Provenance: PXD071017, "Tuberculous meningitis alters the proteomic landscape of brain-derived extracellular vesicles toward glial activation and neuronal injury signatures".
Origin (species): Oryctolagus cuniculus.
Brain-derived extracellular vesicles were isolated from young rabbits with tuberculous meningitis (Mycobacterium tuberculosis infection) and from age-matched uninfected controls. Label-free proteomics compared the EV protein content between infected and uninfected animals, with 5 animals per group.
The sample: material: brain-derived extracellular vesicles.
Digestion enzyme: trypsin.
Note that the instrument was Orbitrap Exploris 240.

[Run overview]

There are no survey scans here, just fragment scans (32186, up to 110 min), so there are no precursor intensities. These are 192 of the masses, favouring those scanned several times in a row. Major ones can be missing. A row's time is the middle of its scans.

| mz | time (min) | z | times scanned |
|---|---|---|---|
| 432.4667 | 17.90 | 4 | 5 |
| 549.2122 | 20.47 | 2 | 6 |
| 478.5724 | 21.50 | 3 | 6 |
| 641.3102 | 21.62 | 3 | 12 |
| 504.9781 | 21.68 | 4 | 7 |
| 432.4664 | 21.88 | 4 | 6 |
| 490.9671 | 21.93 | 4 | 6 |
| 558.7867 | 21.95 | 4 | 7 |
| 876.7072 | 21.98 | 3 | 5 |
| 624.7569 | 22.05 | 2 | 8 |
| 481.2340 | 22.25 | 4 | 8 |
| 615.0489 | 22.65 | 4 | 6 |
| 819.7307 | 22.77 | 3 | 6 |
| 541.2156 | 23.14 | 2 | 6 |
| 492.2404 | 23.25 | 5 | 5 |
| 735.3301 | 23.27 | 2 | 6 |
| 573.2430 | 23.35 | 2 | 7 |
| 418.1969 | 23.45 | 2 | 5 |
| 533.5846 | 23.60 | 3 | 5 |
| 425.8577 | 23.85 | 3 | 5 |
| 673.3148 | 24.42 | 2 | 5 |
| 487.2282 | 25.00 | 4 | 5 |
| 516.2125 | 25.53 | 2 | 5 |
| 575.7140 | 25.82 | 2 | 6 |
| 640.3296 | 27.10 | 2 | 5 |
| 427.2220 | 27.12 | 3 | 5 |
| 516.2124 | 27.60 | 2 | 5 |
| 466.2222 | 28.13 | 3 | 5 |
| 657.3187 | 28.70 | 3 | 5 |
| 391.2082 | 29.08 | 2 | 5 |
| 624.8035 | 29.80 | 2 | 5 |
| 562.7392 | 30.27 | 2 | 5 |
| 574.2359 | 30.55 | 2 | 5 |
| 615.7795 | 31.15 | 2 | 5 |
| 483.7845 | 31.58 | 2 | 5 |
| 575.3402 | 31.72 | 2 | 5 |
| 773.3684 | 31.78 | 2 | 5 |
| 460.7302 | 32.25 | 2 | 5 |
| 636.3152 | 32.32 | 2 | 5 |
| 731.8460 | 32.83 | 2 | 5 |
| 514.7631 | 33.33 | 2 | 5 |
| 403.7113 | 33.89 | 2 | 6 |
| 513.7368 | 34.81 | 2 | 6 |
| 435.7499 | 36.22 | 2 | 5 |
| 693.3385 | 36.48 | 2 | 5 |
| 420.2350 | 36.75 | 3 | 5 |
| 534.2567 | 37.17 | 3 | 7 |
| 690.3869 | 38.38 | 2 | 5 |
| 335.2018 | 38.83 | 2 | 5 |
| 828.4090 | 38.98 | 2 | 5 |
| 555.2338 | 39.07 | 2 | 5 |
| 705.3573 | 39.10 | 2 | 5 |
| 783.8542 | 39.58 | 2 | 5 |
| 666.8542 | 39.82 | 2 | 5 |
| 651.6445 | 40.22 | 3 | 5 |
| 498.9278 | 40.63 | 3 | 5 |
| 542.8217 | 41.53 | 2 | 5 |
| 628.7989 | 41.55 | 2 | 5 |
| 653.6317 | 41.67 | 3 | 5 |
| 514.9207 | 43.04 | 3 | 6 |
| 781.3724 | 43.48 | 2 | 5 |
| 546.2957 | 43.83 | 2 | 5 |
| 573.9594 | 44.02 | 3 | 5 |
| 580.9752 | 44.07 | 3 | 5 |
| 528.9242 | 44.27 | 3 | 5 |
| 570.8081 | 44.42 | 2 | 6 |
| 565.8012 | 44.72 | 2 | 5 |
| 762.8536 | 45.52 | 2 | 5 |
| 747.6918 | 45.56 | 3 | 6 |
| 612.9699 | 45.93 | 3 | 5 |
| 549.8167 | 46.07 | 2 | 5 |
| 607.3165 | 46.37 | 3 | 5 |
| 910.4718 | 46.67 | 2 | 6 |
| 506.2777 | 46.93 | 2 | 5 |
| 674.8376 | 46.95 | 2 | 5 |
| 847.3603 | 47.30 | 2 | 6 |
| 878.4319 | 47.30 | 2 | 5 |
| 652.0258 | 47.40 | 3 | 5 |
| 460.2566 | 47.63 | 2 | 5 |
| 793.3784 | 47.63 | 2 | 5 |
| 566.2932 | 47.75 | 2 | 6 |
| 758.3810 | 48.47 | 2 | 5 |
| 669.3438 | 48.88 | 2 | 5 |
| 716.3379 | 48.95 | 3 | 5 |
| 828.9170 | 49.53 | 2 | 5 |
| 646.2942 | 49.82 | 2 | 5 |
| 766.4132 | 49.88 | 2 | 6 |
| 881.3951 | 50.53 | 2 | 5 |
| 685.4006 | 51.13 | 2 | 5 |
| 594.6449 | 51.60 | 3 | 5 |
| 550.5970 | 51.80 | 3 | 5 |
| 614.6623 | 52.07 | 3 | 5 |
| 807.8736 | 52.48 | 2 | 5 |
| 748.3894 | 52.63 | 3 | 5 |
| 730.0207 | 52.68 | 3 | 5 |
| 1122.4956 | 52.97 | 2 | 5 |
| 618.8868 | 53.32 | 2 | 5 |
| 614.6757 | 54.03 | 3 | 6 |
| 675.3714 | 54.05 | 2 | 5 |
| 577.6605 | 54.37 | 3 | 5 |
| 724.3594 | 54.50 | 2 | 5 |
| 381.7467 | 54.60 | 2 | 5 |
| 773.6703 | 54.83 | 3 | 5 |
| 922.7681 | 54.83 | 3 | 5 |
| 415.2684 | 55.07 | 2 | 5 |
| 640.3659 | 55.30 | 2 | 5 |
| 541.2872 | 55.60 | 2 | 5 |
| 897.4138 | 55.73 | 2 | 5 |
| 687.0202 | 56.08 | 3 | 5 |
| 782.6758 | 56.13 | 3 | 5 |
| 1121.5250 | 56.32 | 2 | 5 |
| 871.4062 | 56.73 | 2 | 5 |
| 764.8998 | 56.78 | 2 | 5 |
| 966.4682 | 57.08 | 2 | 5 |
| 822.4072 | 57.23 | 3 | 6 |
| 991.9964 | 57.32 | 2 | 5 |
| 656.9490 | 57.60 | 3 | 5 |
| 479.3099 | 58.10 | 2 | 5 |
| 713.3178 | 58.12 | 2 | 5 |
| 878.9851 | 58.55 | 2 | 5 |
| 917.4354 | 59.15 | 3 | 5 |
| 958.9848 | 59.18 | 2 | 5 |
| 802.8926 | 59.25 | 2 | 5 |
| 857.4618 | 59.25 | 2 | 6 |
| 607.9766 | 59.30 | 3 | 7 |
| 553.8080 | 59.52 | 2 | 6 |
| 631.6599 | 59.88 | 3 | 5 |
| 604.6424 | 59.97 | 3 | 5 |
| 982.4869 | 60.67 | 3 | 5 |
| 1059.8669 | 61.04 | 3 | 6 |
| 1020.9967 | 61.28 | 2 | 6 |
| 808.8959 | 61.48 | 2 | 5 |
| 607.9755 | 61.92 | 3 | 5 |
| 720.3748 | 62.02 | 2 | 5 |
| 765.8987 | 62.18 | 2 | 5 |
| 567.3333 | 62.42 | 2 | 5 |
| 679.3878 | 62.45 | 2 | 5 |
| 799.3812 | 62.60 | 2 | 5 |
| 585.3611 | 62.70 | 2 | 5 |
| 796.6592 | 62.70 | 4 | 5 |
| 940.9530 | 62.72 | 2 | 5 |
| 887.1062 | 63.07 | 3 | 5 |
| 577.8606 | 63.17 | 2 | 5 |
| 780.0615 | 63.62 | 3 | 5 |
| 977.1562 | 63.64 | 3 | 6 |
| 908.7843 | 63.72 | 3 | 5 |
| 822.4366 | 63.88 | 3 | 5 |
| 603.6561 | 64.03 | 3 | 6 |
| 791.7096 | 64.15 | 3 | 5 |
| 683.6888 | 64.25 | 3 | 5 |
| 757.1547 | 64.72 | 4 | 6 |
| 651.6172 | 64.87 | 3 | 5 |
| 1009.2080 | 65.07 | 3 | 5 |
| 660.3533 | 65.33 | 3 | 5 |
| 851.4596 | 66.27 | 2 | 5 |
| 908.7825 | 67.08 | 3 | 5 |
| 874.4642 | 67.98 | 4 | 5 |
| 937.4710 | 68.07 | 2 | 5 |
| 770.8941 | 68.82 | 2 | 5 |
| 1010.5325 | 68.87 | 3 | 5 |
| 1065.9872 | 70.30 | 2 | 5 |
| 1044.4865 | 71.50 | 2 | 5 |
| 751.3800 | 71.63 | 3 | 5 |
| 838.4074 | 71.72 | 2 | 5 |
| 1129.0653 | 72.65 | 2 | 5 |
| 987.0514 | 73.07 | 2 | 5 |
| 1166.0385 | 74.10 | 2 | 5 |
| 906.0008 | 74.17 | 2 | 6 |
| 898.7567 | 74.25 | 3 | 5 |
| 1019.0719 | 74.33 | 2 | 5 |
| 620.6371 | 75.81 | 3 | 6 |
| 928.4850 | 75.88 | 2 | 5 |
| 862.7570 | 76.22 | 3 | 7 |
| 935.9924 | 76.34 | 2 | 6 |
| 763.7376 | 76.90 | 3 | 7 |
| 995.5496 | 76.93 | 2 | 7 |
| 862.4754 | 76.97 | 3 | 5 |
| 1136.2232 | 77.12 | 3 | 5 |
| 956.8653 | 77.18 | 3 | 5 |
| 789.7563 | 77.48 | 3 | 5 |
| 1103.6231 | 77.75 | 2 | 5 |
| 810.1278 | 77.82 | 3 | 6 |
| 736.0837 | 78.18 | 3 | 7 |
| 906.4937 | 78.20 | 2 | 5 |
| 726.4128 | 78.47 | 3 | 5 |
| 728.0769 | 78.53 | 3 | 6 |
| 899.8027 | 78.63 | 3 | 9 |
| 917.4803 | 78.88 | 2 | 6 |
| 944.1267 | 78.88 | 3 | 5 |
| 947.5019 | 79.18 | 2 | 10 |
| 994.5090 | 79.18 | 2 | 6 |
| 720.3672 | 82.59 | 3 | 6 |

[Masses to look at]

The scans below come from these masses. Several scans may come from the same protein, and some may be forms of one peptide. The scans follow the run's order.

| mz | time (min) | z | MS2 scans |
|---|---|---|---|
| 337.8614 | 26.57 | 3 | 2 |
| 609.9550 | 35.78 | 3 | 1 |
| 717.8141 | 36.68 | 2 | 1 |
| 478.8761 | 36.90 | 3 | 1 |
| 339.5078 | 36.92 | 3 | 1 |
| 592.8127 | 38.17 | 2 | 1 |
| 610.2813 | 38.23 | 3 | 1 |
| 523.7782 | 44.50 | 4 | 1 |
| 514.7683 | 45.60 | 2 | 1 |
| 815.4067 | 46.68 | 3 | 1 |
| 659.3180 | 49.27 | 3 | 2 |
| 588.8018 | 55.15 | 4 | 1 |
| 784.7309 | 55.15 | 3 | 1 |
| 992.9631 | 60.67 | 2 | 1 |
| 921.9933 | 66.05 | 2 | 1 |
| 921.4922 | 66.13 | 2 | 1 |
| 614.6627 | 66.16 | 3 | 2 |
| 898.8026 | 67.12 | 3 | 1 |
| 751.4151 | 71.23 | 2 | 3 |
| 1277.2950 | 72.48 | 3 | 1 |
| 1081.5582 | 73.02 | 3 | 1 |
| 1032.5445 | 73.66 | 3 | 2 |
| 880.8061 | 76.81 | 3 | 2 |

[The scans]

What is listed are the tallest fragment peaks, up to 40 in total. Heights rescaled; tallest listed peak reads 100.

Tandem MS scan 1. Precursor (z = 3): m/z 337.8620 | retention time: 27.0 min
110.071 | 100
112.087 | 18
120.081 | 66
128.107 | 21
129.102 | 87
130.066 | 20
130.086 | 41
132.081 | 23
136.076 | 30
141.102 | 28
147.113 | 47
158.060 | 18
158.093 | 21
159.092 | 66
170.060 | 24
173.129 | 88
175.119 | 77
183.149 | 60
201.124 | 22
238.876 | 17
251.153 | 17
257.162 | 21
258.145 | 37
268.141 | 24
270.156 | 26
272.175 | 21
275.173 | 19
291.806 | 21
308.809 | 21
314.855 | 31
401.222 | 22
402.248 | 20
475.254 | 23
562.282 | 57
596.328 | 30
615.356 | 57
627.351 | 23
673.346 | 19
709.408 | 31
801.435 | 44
Peaks accounted for:
- y1 +R, 175.119
- y8, 801.435
- y8²⁺, 401.222
- b7, 709.408
- y1-NH3, 158.093
- a2, 183.149
- imm R-NH3, 112.087
Rank 1: LPRSASPAGR [uncertain, 55%]; else PIWQRPSK [outside chance, 25%]

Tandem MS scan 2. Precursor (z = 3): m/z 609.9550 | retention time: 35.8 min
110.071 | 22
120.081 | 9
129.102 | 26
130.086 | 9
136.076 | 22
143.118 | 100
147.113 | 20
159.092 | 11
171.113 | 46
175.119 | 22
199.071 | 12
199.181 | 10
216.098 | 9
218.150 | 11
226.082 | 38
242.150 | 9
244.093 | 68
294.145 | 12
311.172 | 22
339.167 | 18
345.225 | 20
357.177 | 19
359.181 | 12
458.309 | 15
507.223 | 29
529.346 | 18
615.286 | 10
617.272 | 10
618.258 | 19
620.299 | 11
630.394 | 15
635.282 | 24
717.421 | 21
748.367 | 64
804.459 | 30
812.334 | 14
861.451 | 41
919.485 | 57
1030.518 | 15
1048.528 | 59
Peaks accounted for:
- y1 +K, 147.113
- y7, 620.299
- y8²⁺ +P, 359.181
- b8, 812.334
- y1-H2O, 129.102
- y1-NH3, 130.086
- imm H, 110.071
- imm W, 159.092
Rank 1: LAHAC[Carbamidomethyl]GSDWIPAGNSGSK [uncertain, 60%]
Further peaks fit a co-eluting peptide: ENIIIQC[Carbamidomethyl]EAK/2 at m/z 609.31, with y2 218.150, b2 244.093, b3 357.177, y4 507.223, y5 635.282, y6 748.367, y7 861.451

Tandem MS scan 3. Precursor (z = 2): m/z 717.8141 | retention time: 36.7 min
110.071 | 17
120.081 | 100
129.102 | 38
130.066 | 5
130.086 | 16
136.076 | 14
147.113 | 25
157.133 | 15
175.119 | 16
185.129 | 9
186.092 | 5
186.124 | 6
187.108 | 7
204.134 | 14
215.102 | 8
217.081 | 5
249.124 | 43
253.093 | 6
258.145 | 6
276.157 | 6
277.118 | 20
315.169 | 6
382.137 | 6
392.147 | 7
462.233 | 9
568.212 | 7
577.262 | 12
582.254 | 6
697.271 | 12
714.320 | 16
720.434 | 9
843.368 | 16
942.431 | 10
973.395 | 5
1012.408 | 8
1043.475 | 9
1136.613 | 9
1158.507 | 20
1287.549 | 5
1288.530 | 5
Peaks accounted for:
- y1 +K, 147.113
- y2 +E, 276.157
- y3 +W, 462.233
- y4 +D, 577.262
- y5 +H, 714.320
- y6 +E, 843.368
- y7 +V, 942.431
- y8 +T, 1043.475
- y9 +D, 1158.507
- y10 +E, 1287.549
- b2 +FE, 277.118
- b3 +D, 392.147
- b8, 973.395
- b10 +WE, 1288.530
- y1-H2O, 129.102
- y1-NH3, 130.086
- y2-H2O, 258.145
- a2, 249.124
- internal-DT, 217.081
- internal-HD, 253.093
- internal-EHD, 382.137
- internal-EHDW, 568.212
- imm H, 110.071
- imm F, 120.081
Rank 1: FEDTVEHDWEK [secure, 99%]

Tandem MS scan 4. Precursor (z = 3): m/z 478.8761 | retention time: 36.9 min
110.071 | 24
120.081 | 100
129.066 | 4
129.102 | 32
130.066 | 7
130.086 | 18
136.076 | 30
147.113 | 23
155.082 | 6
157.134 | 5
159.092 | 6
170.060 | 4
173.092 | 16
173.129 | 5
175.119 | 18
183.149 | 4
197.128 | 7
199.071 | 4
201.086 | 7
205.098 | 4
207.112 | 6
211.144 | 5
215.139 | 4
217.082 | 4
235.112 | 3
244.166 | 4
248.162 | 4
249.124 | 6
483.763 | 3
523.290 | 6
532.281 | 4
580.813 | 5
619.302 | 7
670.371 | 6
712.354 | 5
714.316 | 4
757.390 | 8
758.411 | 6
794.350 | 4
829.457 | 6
Peaks accounted for:
- y1 +K, 147.113
- y5, 714.316
- y1-H2O, 129.102
- y1-NH3, 130.086
- y2-NH3²⁺, 130.066
- a2, 249.124
- internal-DT-H2O, 199.071
- internal-DT, 217.082
- imm H, 110.071
- imm F, 120.081
- imm W, 159.092
Rank 1: FEDTVEHDWEK [uncertain, 60%]

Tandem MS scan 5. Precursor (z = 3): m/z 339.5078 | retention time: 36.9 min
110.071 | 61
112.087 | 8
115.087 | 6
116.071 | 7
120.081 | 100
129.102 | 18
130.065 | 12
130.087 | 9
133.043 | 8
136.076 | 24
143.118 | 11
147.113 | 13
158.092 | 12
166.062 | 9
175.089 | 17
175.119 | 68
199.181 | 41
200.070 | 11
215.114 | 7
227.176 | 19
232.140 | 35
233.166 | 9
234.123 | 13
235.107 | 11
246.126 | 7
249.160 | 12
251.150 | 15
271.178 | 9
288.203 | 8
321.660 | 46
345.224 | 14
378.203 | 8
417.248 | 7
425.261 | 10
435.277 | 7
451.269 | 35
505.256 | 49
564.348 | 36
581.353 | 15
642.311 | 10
Peaks accounted for:
- y1 +R, 175.119
- y2 +G, 232.140
- y3 +L, 345.224
- y4 +C[Carbamidomethyl], 505.256
- y5 +H, 642.311
- y5²⁺, 321.660
- y6²⁺ +L, 378.203
- y1-NH3, 158.092
- y2-NH3, 215.114
- a2, 234.123
- internal-LH, 251.150
- imm H, 110.071
- imm R-NH3, 112.087
- imm F, 120.081
- imm C(cam), 133.043
Rank 1: NFLHC[Carbamidomethyl]LGR [secure, 99%]

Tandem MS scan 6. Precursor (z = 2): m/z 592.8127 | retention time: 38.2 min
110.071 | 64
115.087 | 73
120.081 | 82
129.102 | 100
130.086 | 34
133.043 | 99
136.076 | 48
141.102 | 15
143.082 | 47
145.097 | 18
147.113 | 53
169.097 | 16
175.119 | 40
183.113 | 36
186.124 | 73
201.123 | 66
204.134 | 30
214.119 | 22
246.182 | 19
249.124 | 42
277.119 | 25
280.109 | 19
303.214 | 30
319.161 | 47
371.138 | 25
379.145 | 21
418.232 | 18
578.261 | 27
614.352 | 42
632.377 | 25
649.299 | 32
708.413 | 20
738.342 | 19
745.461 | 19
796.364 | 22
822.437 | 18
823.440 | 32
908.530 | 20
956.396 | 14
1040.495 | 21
Peaks accounted for:
- y1 +R, 175.119
- y2 +K, 303.214
- y5 +ITD, 632.377
- y6 +I, 745.461
- y7 +Y, 908.530
- b2 +FE, 277.119
- y5-H2O, 614.352
- a2, 249.124
- imm F, 120.081
- imm Y, 136.076
Rank 1: FEYIITDKR [probable, 90%]

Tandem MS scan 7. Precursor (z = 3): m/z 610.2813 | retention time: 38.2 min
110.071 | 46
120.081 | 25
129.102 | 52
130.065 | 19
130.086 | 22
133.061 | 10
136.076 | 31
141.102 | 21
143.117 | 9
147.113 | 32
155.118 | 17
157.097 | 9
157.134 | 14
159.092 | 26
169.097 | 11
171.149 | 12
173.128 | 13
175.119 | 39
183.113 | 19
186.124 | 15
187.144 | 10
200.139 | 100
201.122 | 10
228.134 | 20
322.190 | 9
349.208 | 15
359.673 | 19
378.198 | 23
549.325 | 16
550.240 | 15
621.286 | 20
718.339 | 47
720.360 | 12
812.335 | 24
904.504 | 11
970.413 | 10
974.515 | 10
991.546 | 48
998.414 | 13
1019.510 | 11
Peaks accounted for:
- y1 +K, 147.113
- y4 +SGS, 378.198
- y6 +GN[Deamidated], 550.240
- y7 +A, 621.286
- y8 +P, 718.339
- y8²⁺, 359.673
- b3 +LAH, 322.190
- b8, 812.335
- b9 +W, 998.414
- y1-H2O, 129.102
- y1-NH3, 130.086
- a2, 157.134
- imm H, 110.071
- imm W, 159.092
Rank 1: LAHAC[Carbamidomethyl]GSDWIPAGN[Deamidated]SGSK [probable, 90%]

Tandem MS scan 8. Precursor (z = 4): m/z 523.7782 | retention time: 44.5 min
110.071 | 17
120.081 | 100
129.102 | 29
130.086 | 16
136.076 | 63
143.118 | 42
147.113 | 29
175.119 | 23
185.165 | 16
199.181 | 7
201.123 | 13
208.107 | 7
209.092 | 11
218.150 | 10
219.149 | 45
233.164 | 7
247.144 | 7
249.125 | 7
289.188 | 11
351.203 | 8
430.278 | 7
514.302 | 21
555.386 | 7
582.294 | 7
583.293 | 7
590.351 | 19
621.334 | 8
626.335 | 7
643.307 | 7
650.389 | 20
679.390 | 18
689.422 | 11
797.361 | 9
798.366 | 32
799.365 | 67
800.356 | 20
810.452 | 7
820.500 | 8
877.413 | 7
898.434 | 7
Peaks accounted for:
- y1 +K, 147.113
- y6, 679.390
- y1-H2O, 129.102
- y1-NH3, 130.086
- imm H, 110.071
- imm F, 120.081
- imm Y, 136.076
Rank 1: KVVYENAYGEFIGPHQIK [uncertain, 60%]

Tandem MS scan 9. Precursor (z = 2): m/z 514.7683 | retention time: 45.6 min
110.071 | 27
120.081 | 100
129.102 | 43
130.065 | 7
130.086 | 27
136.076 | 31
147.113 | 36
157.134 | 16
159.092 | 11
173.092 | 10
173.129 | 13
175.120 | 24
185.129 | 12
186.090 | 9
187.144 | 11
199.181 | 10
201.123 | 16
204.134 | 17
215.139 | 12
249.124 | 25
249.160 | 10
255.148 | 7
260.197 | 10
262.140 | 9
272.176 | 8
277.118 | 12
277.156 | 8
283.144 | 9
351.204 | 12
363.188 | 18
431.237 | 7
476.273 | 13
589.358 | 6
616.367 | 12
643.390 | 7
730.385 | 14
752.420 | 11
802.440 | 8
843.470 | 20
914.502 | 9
Peaks accounted for:
- y1 +K, 147.113
- y2 +D, 262.140
- y3 +T, 363.188
- y4 +I, 476.273
- y5 +I, 589.358
- y6 +Y, 752.420
- b2 +FE, 277.118
- y1-H2O, 129.102
- y1-NH3, 130.086
- a2, 249.124
- internal-IT-CO, 187.144
- internal-IT, 215.139
- internal-YI-CO, 249.160
- internal-YI, 277.156
- imm F, 120.081
- imm Y, 136.076
Rank 1: FEYIITDK [secure, 99%]

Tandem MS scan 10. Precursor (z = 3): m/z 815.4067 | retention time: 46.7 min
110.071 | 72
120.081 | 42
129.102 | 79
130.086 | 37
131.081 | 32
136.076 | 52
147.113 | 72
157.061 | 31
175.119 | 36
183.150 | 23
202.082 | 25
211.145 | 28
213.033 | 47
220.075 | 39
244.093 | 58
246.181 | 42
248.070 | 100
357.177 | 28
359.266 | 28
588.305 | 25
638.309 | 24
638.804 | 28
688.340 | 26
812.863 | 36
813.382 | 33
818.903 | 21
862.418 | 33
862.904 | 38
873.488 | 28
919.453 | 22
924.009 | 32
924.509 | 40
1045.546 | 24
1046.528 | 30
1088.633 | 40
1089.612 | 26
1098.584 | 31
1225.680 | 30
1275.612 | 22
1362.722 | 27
Peaks accounted for:
- y1 +K, 147.113
- b3 +DAG, 244.093
- b4 +L, 357.177
- b15²⁺, 862.904
- b16²⁺ +L, 919.453
- y1-H2O, 129.102
- y1-NH3, 130.086
- imm H, 110.071
- imm F, 120.081
Rank 1: DAGLLDEVIQEFHQELVETMK [favoured, 80%]

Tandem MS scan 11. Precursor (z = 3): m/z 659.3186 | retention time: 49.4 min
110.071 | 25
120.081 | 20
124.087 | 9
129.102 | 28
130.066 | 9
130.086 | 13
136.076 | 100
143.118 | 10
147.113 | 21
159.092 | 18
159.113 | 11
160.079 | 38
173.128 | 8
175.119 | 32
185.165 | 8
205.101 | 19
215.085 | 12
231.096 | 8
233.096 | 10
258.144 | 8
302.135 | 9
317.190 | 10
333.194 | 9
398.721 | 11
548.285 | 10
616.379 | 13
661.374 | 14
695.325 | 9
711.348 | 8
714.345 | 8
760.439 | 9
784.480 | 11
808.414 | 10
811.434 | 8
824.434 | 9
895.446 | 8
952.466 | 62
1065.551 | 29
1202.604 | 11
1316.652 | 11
Peaks accounted for:
- y1 +R, 175.119
- y5, 695.325
- y6 +L, 808.414
- y7 +S, 895.446
- y8 +G, 952.466
- y9 +I, 1065.551
- y10 +H, 1202.604
- y11 +N, 1316.652
- b2 +MT, 233.096
- y12-NH3²⁺, 714.345
- b2-H2O, 215.085
- a2, 205.101
- internal-TE, 231.096
- internal-IGS, 258.144
- internal-TEA, 302.135
- imm H, 110.071
- imm Y, 136.076
- imm W, 159.092
Rank 1: MTEAVQNHIGSLNWGYR [secure, 99%]

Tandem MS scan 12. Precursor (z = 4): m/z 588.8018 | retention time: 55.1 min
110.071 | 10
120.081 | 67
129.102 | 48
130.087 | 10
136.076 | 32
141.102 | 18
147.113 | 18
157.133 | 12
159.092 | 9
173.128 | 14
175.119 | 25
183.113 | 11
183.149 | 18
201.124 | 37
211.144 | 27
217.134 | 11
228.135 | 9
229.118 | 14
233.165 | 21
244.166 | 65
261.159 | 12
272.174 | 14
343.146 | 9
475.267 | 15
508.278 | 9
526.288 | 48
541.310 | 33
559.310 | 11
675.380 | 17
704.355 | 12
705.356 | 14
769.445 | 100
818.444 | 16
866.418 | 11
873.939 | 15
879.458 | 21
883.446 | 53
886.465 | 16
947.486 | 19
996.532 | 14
Peaks accounted for:
- y1 +R, 175.119
- y2 +P, 272.174
- y7, 886.465
- y14²⁺, 873.939
- b2 +LF, 261.159
- y8-H2O, 996.532
- a2, 233.165
- imm F, 120.081
Rank 1: LFTPFTEMEIEKEEVEKPR [probable, 90%]

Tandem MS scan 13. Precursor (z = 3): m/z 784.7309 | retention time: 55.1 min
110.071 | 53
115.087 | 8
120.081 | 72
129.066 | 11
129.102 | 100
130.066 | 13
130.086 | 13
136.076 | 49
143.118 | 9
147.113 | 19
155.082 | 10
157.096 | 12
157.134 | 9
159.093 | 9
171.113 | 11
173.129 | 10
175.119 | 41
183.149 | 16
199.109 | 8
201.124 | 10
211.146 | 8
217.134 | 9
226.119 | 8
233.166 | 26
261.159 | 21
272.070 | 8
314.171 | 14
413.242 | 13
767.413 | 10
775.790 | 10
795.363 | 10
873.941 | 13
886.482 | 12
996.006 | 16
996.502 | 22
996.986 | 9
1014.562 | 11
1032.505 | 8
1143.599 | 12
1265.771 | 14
Same neutral mass as scan 12, at another charge and at about the same time. Shared peaks include scan 12's b2, y1 and y14²⁺.
Peaks accounted for:
- y1 +R, 175.119
- y8, 1014.562
- y9 +E, 1143.599
- y14²⁺, 873.941
- y16²⁺ +PF, 996.006
- b2 +LF, 261.159
- b17-NH3²⁺, 1032.505
- a2, 233.166
- imm F, 120.081
- y16²⁺+i, 996.502
Rank 1: LFTPFTEMEIEKEEVEKPR [probable, 90%]

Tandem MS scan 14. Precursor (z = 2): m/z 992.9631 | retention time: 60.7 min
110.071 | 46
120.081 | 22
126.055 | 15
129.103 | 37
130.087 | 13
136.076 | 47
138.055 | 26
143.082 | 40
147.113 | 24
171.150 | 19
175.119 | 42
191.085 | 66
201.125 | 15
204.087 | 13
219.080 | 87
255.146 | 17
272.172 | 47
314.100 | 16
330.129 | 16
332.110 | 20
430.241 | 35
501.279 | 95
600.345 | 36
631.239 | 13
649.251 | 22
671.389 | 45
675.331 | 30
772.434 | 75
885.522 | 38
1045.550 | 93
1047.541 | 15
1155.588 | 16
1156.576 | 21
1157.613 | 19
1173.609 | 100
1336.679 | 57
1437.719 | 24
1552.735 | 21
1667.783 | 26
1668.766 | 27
Peaks accounted for:
- y1 +R, 175.119
- y2 +P, 272.172
- y4 +GT, 430.241
- y5 +A, 501.279
- y6 +V, 600.345
- y7 +A, 671.389
- y8 +T, 772.434
- y9 +L, 885.522
- y10 +C[Carbamidomethyl], 1045.550
- y11 +Q, 1173.609
- y12 +Y, 1336.679
- y13 +T, 1437.719
- y14 +D, 1552.735
- y15 +D, 1667.783
- b2 +SM, 219.080
- b6, 649.251
- y2-NH3, 255.146
- y11-H2O, 1155.588
- y11-NH3, 1156.576
- b6-H2O, 631.239
- a2, 191.085
- internal-DDT-H2O, 314.100
- internal-VDD, 330.129
- internal-DDT, 332.110
- imm Y, 136.076
Rank 1: SMVDDTYQC[Carbamidomethyl]LTAVAGTPR [secure, 99%]

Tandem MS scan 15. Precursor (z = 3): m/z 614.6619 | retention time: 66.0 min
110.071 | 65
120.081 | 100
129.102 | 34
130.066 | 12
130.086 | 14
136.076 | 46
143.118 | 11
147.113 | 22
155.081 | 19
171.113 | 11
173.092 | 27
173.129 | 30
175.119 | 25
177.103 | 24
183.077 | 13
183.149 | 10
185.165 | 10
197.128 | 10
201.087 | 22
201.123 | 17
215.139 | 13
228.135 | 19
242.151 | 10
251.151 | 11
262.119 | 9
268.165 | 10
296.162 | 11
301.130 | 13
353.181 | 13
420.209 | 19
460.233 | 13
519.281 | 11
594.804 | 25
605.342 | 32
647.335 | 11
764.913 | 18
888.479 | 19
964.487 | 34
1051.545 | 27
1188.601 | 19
Peaks accounted for:
- y1 +K, 147.113
- y4 +GSE, 420.209
- y5 +V, 519.281
- y6 +Q, 647.335
- y8 +LQ, 888.479
- y9 +Y, 1051.545
- y10 +H, 1188.601
- y10²⁺, 594.804
- y14²⁺, 764.913
- b2 +EA, 201.087
- y1-H2O, 129.102
- y1-NH3, 130.086
- y2-NH3²⁺, 130.066
- b2-H2O, 183.077
- b3-H2O, 296.162
- b4-H2O, 353.181
- a2, 173.092
- internal-IG-CO, 143.118
- internal-IG, 171.113
- internal-QV, 228.135
- internal-LQ, 242.151
- internal-IH, 251.151
- internal-HY, 301.130
- imm H, 110.071
- imm Y, 136.076
Rank 1: EAIGAVIHYLQQVGSEK [secure, 99%]

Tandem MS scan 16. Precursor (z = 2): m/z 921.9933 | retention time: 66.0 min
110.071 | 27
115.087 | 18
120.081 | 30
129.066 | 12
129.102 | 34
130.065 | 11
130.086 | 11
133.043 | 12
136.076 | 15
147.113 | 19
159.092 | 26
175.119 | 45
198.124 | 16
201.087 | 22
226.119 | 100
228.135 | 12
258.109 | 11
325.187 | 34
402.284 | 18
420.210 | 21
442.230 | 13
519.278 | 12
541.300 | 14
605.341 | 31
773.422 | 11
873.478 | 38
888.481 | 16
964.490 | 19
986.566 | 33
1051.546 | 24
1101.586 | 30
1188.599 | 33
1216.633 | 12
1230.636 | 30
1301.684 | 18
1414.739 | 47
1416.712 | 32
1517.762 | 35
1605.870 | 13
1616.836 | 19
Peaks accounted for:
- y1 +K, 147.113
- y4 +GSE, 420.210
- y5 +V, 519.278
- y8 +LQQ, 888.481
- y9 +Y, 1051.546
- y10 +H, 1188.599
- y11 +I, 1301.684
- b2 +EA, 201.087
- b5 +IGA, 442.230
- b6 +V, 541.300
- y1-H2O, 129.102
- y1-NH3, 130.086
- internal-GAV, 228.135
- imm H, 110.071
- imm Y, 136.076
Rank 1: EAIGAVIHYLQQVGSEK selected as M+1 [secure, 99%]

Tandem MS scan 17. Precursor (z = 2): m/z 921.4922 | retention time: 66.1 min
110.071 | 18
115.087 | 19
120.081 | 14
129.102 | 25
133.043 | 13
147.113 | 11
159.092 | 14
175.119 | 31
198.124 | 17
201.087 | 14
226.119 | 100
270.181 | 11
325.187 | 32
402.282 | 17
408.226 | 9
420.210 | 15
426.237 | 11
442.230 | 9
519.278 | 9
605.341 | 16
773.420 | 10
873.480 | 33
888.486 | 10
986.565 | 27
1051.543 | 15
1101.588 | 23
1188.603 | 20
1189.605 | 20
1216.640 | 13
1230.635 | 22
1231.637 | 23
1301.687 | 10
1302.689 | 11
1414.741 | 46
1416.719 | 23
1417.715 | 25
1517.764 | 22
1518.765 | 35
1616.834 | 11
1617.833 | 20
Same neutral mass as scan 15, at another charge and at about the same time. Recurring here: scan 15's b2, y1, y4, y5, y8, y9 and y10.
Peaks accounted for:
- y1 +K, 147.113
- y4 +GSE, 420.210
- y5 +V, 519.278
- y8 +LQQ, 888.486
- y9 +Y, 1051.543
- y10 +H, 1188.603
- y11 +I, 1301.687
- b2 +EA, 201.087
- b5 +IGA, 442.230
- y1-H2O, 129.102
- imm H, 110.071
- y10+i, 1189.605
- y11+i, 1302.689
Rank 1: EAIGAVIHYLQQVGSEK [secure, 99%]
Further peaks fit a co-eluting peptide: GVLC[Carbamidomethyl]PTGC[Carbamidomethyl]LLQEDLLR/2 at m/z 922.48, with y1 175.119, b3 270.181, y6 773.420, y10 1216.640, y12 1414.741

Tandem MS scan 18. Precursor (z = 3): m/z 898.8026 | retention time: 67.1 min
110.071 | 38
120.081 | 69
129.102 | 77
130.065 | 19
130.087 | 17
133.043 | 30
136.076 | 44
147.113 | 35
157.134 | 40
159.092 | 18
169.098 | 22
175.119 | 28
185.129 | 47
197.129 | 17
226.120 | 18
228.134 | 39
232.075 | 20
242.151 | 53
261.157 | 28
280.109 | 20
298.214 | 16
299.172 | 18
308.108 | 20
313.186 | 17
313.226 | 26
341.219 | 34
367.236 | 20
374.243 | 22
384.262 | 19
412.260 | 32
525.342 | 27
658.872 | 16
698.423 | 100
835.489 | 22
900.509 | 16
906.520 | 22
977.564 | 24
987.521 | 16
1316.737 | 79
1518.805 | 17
Peaks accounted for:
- y1 +K, 147.113
- y2 +N, 261.157
- y3 +L, 374.243
- y6 +PQV, 698.423
- y7 +H, 835.489
- y8 +A, 906.520
- y9 +A, 977.564
- y12 +PEL, 1316.737
- y12²⁺, 658.872
- y14 +SD, 1518.805
- b2 +AL, 185.129
- b3 +G, 242.151
- b4 +V, 341.219
- b5 +A, 412.260
- b6 +L, 525.342
- y1-H2O, 129.102
- y1-NH3, 130.087
- a2, 157.134
- a4, 313.226
- a5, 384.262
- internal-PQ, 226.120
- internal-QV, 228.134
- internal-AC[Carbamidomethyl], 232.075
- internal-ALL, 298.214
- internal-C[Carbamidomethyl]F, 308.108
- imm H, 110.071
- imm F, 120.081
- imm C(cam), 133.043
Rank 1: ALGVALLAC[Carbamidomethyl]FC[Carbamidomethyl]SDPELAAHPQVLNK [probable, 90%]

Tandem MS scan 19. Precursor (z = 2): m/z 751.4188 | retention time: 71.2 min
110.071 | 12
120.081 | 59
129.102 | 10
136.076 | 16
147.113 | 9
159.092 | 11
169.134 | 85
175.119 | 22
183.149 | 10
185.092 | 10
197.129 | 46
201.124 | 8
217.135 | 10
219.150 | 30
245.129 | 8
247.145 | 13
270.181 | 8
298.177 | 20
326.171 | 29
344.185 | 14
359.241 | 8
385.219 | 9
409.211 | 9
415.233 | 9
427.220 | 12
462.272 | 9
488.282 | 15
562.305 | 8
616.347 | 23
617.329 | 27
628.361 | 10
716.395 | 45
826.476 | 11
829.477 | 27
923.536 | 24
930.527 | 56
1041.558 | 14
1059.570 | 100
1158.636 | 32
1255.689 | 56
Peaks accounted for:
- y1 +R, 175.119
- y3 +AI, 359.241
- y4 +E, 488.282
- y5 +E, 617.329
- y6 +V, 716.395
- y7 +L, 829.477
- y8 +T, 930.527
- y9 +E, 1059.570
- y10 +V, 1158.636
- y11 +P, 1255.689
- b2 +VF, 247.145
- y9-H2O, 1041.558
- a2, 219.150
- internal-PV-CO, 169.134
- internal-PV, 197.129
- internal-FP-CO, 217.135
- internal-FP, 245.129
- internal-PVE, 326.171
- internal-ETL, 344.185
- internal-PVET, 427.220
- imm F, 120.081
Rank 1: VFPVETLVEEAIR [secure, 99%]

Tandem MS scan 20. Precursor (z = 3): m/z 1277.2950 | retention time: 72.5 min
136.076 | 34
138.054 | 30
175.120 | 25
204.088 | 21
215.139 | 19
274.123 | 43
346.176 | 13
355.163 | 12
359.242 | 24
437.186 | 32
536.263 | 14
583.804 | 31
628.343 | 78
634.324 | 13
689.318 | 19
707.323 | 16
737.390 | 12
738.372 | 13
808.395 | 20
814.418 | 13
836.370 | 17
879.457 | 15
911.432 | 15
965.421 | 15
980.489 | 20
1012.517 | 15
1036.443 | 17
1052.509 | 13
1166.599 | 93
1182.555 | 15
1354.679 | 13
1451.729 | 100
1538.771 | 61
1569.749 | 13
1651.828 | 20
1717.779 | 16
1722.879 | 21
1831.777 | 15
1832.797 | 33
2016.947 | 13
Peaks accounted for:
- y1 +R, 175.120
- y3 +AL, 359.242
- y6 +PGD, 628.343
- y7 +W, 814.418
- y9 +PT, 1012.517
- y11 +PG, 1166.599
- y11²⁺, 583.804
- y12²⁺ +T, 634.324
- y13 +S, 1354.679
- y14 +P, 1451.729
- y15 +S, 1538.771
- y16 +I, 1651.828
- y17 +A, 1722.879
- b2 +TL, 215.139
- b6, 707.323
- b7 +E, 836.370
- b8 +E, 965.421
- b9 +A, 1036.443
- y10-NH3, 1052.509
- b6-H2O, 689.318
- imm Y, 136.076
Rank 1: TLYEEAEEANDLSQQVATLAISPSTPGPTWPGDALR selected as M+2 [probable, 85%]

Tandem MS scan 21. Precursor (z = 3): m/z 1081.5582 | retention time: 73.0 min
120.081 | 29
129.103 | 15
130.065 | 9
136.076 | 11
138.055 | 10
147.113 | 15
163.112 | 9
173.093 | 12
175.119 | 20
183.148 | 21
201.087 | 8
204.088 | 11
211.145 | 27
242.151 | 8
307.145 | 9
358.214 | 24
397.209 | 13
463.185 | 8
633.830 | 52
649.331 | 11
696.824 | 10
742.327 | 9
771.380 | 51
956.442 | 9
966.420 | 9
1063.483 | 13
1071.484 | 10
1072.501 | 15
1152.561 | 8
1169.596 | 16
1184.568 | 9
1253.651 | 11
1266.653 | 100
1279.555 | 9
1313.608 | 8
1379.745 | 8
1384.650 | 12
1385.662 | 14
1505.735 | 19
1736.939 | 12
Peaks accounted for:
- y1 +R, 175.119
- y6, 771.380
- y10, 1169.596
- y11 +P, 1266.653
- y11²⁺, 633.830
- y12 +L, 1379.745
- y15 +PIF, 1736.939
- b2 +AE, 201.087
- b11, 1279.555
- b12²⁺ +L, 696.824
- b13 +L, 1505.735
- y10-NH3, 1152.561
- a2, 173.093
- internal-LP-CO, 183.148
- internal-LP, 211.145
- internal-QL, 242.151
- internal-PIF, 358.214
- internal-PPTT, 397.209
- imm F, 120.081
Rank 1: AEDASKFELC[Carbamidomethyl]QLLPIFLPPTTVPPEC[Carbamidomethyl]LR selected as M+1 [probable, 90%]

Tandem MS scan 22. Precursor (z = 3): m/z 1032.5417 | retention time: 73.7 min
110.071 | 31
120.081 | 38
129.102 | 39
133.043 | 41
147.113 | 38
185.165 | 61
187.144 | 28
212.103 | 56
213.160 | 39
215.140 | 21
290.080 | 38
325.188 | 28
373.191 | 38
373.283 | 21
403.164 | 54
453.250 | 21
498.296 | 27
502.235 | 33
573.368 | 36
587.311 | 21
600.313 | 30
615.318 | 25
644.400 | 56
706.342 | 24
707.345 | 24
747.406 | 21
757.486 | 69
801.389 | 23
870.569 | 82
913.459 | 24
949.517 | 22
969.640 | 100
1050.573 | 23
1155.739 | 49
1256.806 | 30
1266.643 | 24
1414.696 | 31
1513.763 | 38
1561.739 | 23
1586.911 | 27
Peaks accounted for:
- y1 +K, 147.113
- y9, 949.517
- y10 +T, 1050.573
- y12 +SE, 1266.643
- b2 +LT, 215.140
- y1-H2O, 129.102
- a2, 187.144
- imm H, 110.071
- imm F, 120.081
Rank 1: LTPNLQYFVLHSIAMTSETTTTTLDGLK [uncertain, 60%]

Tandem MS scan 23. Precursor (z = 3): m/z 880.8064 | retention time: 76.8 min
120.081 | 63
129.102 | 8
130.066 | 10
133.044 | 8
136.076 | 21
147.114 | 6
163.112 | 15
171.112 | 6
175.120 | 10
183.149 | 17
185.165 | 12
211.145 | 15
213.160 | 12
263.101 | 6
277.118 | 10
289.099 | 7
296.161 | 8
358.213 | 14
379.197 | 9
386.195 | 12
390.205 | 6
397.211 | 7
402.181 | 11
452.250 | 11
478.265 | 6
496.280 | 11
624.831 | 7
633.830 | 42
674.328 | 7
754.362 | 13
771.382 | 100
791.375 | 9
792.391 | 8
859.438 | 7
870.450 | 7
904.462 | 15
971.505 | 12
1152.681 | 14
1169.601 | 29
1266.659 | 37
Peaks accounted for:
- y1 +R, 175.120
- y5, 674.328
- y6 +P, 771.382
- y6²⁺, 386.195
- y7 +V, 870.450
- y8 +T, 971.505
- y10 +PT, 1169.601
- y11 +P, 1266.659
- y11²⁺, 633.830
- b2 +FE, 277.118
- b3 +L, 390.205
- b6 +C[Carbamidomethyl]QL, 791.375
- b7 +L, 904.462
- y6-NH3, 754.362
- y11-H2O²⁺, 624.831
- internal-LP-CO, 183.149
- internal-LP, 211.145
- internal-C[Carbamidomethyl]Q, 289.099
- internal-PPT, 296.161
- internal-PIF, 358.213
- internal-PPTT, 397.211
- internal-LC[Carbamidomethyl]Q, 402.181
- internal-PPTTV, 496.280
- imm F, 120.081
- imm C(cam), 133.044
Rank 1: FELC[Carbamidomethyl]QLLPIFLPPTTVPPEC[Carbamidomethyl]LR [secure, 99%]

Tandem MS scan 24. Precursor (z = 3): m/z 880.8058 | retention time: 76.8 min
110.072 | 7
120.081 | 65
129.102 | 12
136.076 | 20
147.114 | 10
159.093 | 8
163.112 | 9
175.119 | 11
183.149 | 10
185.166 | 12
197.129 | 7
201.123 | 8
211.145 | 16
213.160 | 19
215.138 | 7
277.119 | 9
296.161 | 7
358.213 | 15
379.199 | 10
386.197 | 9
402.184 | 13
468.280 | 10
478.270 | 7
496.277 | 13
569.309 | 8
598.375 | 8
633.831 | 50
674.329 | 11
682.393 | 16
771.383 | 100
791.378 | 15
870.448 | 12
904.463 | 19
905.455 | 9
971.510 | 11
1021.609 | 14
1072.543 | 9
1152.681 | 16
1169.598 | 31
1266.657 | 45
Same precursor as scan 23 and at about the same time. The peaks in common include that scan's y5, y6, y6²⁺, y7, y8, y10, y11 and y11²⁺.
Peaks accounted for:
- y1 +R, 175.119
- y5, 674.329
- y6 +P, 771.383
- y6²⁺, 386.197
- y7 +V, 870.448
- y8 +T, 971.510
- y9 +T, 1072.543
- y10 +P, 1169.598
- y11 +P, 1266.657
- y11²⁺, 633.831
- b2 +FE, 277.119
- b6, 791.378
- b7 +L, 904.463
- internal-LP-CO, 183.149
- internal-VP, 197.129
- internal-TV, 201.123
- internal-LP, 211.145
- internal-PPT, 296.161
- internal-PIF, 358.213
- internal-LC[Carbamidomethyl]Q, 402.184
- internal-PPTTV, 496.277
- imm F, 120.081
Rank 1: FELC[Carbamidomethyl]QLLPIFLPPTTVPPEC[Carbamidomethyl]LR [secure, 99%]

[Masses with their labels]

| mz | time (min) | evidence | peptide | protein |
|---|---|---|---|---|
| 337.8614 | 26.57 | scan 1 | LPRSASPAGR (uncertain) | DNM1L, if the peptide is right |
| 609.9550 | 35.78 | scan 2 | LAHAC[Carbamidomethyl]GSDWIPAGNSGSK (uncertain) | NCDN, if the peptide is right |
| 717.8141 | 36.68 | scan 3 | FEDTVEHDWEK | TXNRD1 |
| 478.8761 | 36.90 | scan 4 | FEDTVEHDWEK (uncertain) | TXNRD1, if the peptide is right |
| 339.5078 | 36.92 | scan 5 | NFLHC[Carbamidomethyl]LGR | CHM |
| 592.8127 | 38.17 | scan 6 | FEYIITDKR | ECHS1 |
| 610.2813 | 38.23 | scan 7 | LAHAC[Carbamidomethyl]GSDWIPAGN[Deamidated]SGSK | NCDN |
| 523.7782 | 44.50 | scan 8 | KVVYENAYGEFIGPHQIK (uncertain) | TXNRD1, if the peptide is right |
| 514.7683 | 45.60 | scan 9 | FEYIITDK | ECHS1 |
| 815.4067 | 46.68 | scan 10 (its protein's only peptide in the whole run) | DAGLLDEVIQEFHQELVETMK (uncertain) | GMEB2, if the peptide is right (rests on one peptide) |
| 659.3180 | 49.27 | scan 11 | MTEAVQNHIGSLNWGYR | TXNRD1 |
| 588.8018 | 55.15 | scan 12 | LFTPFTEMEIEKEEVEKPR | CHM |
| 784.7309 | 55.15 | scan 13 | LFTPFTEMEIEKEEVEKPR | CHM |
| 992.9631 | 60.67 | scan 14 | SMVDDTYQC[Carbamidomethyl]LTAVAGTPR | NCDN |
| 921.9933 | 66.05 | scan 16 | EAIGAVIHYLQQVGSEK selected as M+1 | NCDN |
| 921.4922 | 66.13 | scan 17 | EAIGAVIHYLQQVGSEK | NCDN |
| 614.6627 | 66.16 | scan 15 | EAIGAVIHYLQQVGSEK | NCDN |
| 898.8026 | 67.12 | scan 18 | ALGVALLAC[Carbamidomethyl]FC[Carbamidomethyl]SDPELAAHPQVLNK | NCDN |
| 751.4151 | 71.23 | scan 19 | VFPVETLVEEAIR | ECHS1 |
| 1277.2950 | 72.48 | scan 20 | TLYEEAEEANDLSQQVATLAISPSTPGPTWPGDALR selected as M+2 | NCDN |
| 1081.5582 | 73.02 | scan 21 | AEDASKFELC[Carbamidomethyl]QLLPIFLPPTTVPPEC[Carbamidomethyl]LR selected as M+1 | NCDN |
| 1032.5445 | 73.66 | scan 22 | LTPNLQYFVLHSIAMTSETTTTTLDGLK (uncertain) | CHM, if the peptide is right |
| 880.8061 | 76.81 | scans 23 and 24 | FELC[Carbamidomethyl]QLLPIFLPPTTVPPEC[Carbamidomethyl]LR | NCDN |

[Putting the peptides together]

- Scans 3 and 11: 2 peptides of Thioredoxin reductase 1, cytoplasmic (TXNRD1, G1SKS9). These scans cover residues 344-371 of its 751 residues. Scans 4 and 8 may belong here too.
- Scans 5, 12 and 13: 2 peptides of Rab proteins geranylgeranyltransferase component A (CHM, G1T452). These scans cover residues 355-362 and 522-540 of its 648 residues. Scan 22 may belong here too.
- Scans 6, 9 and 19: 3 peptides of Enoyl-CoA hydratase, mitochondrial (ECHS1, G1SDD0). These scans cover residues 23-31 and 202-214 of its 280 residues.
- Scans 7, 14, 15, 16, 17, 18, 20, 21, 23 and 24: 7 peptides of Neurochondrin (NCDN, G1T4X0). These scans cover residues 105-129, 150-167, 232-259, 288-305, 370-386 and 427-462 of its 729 residues. Scan 2 may belong here too.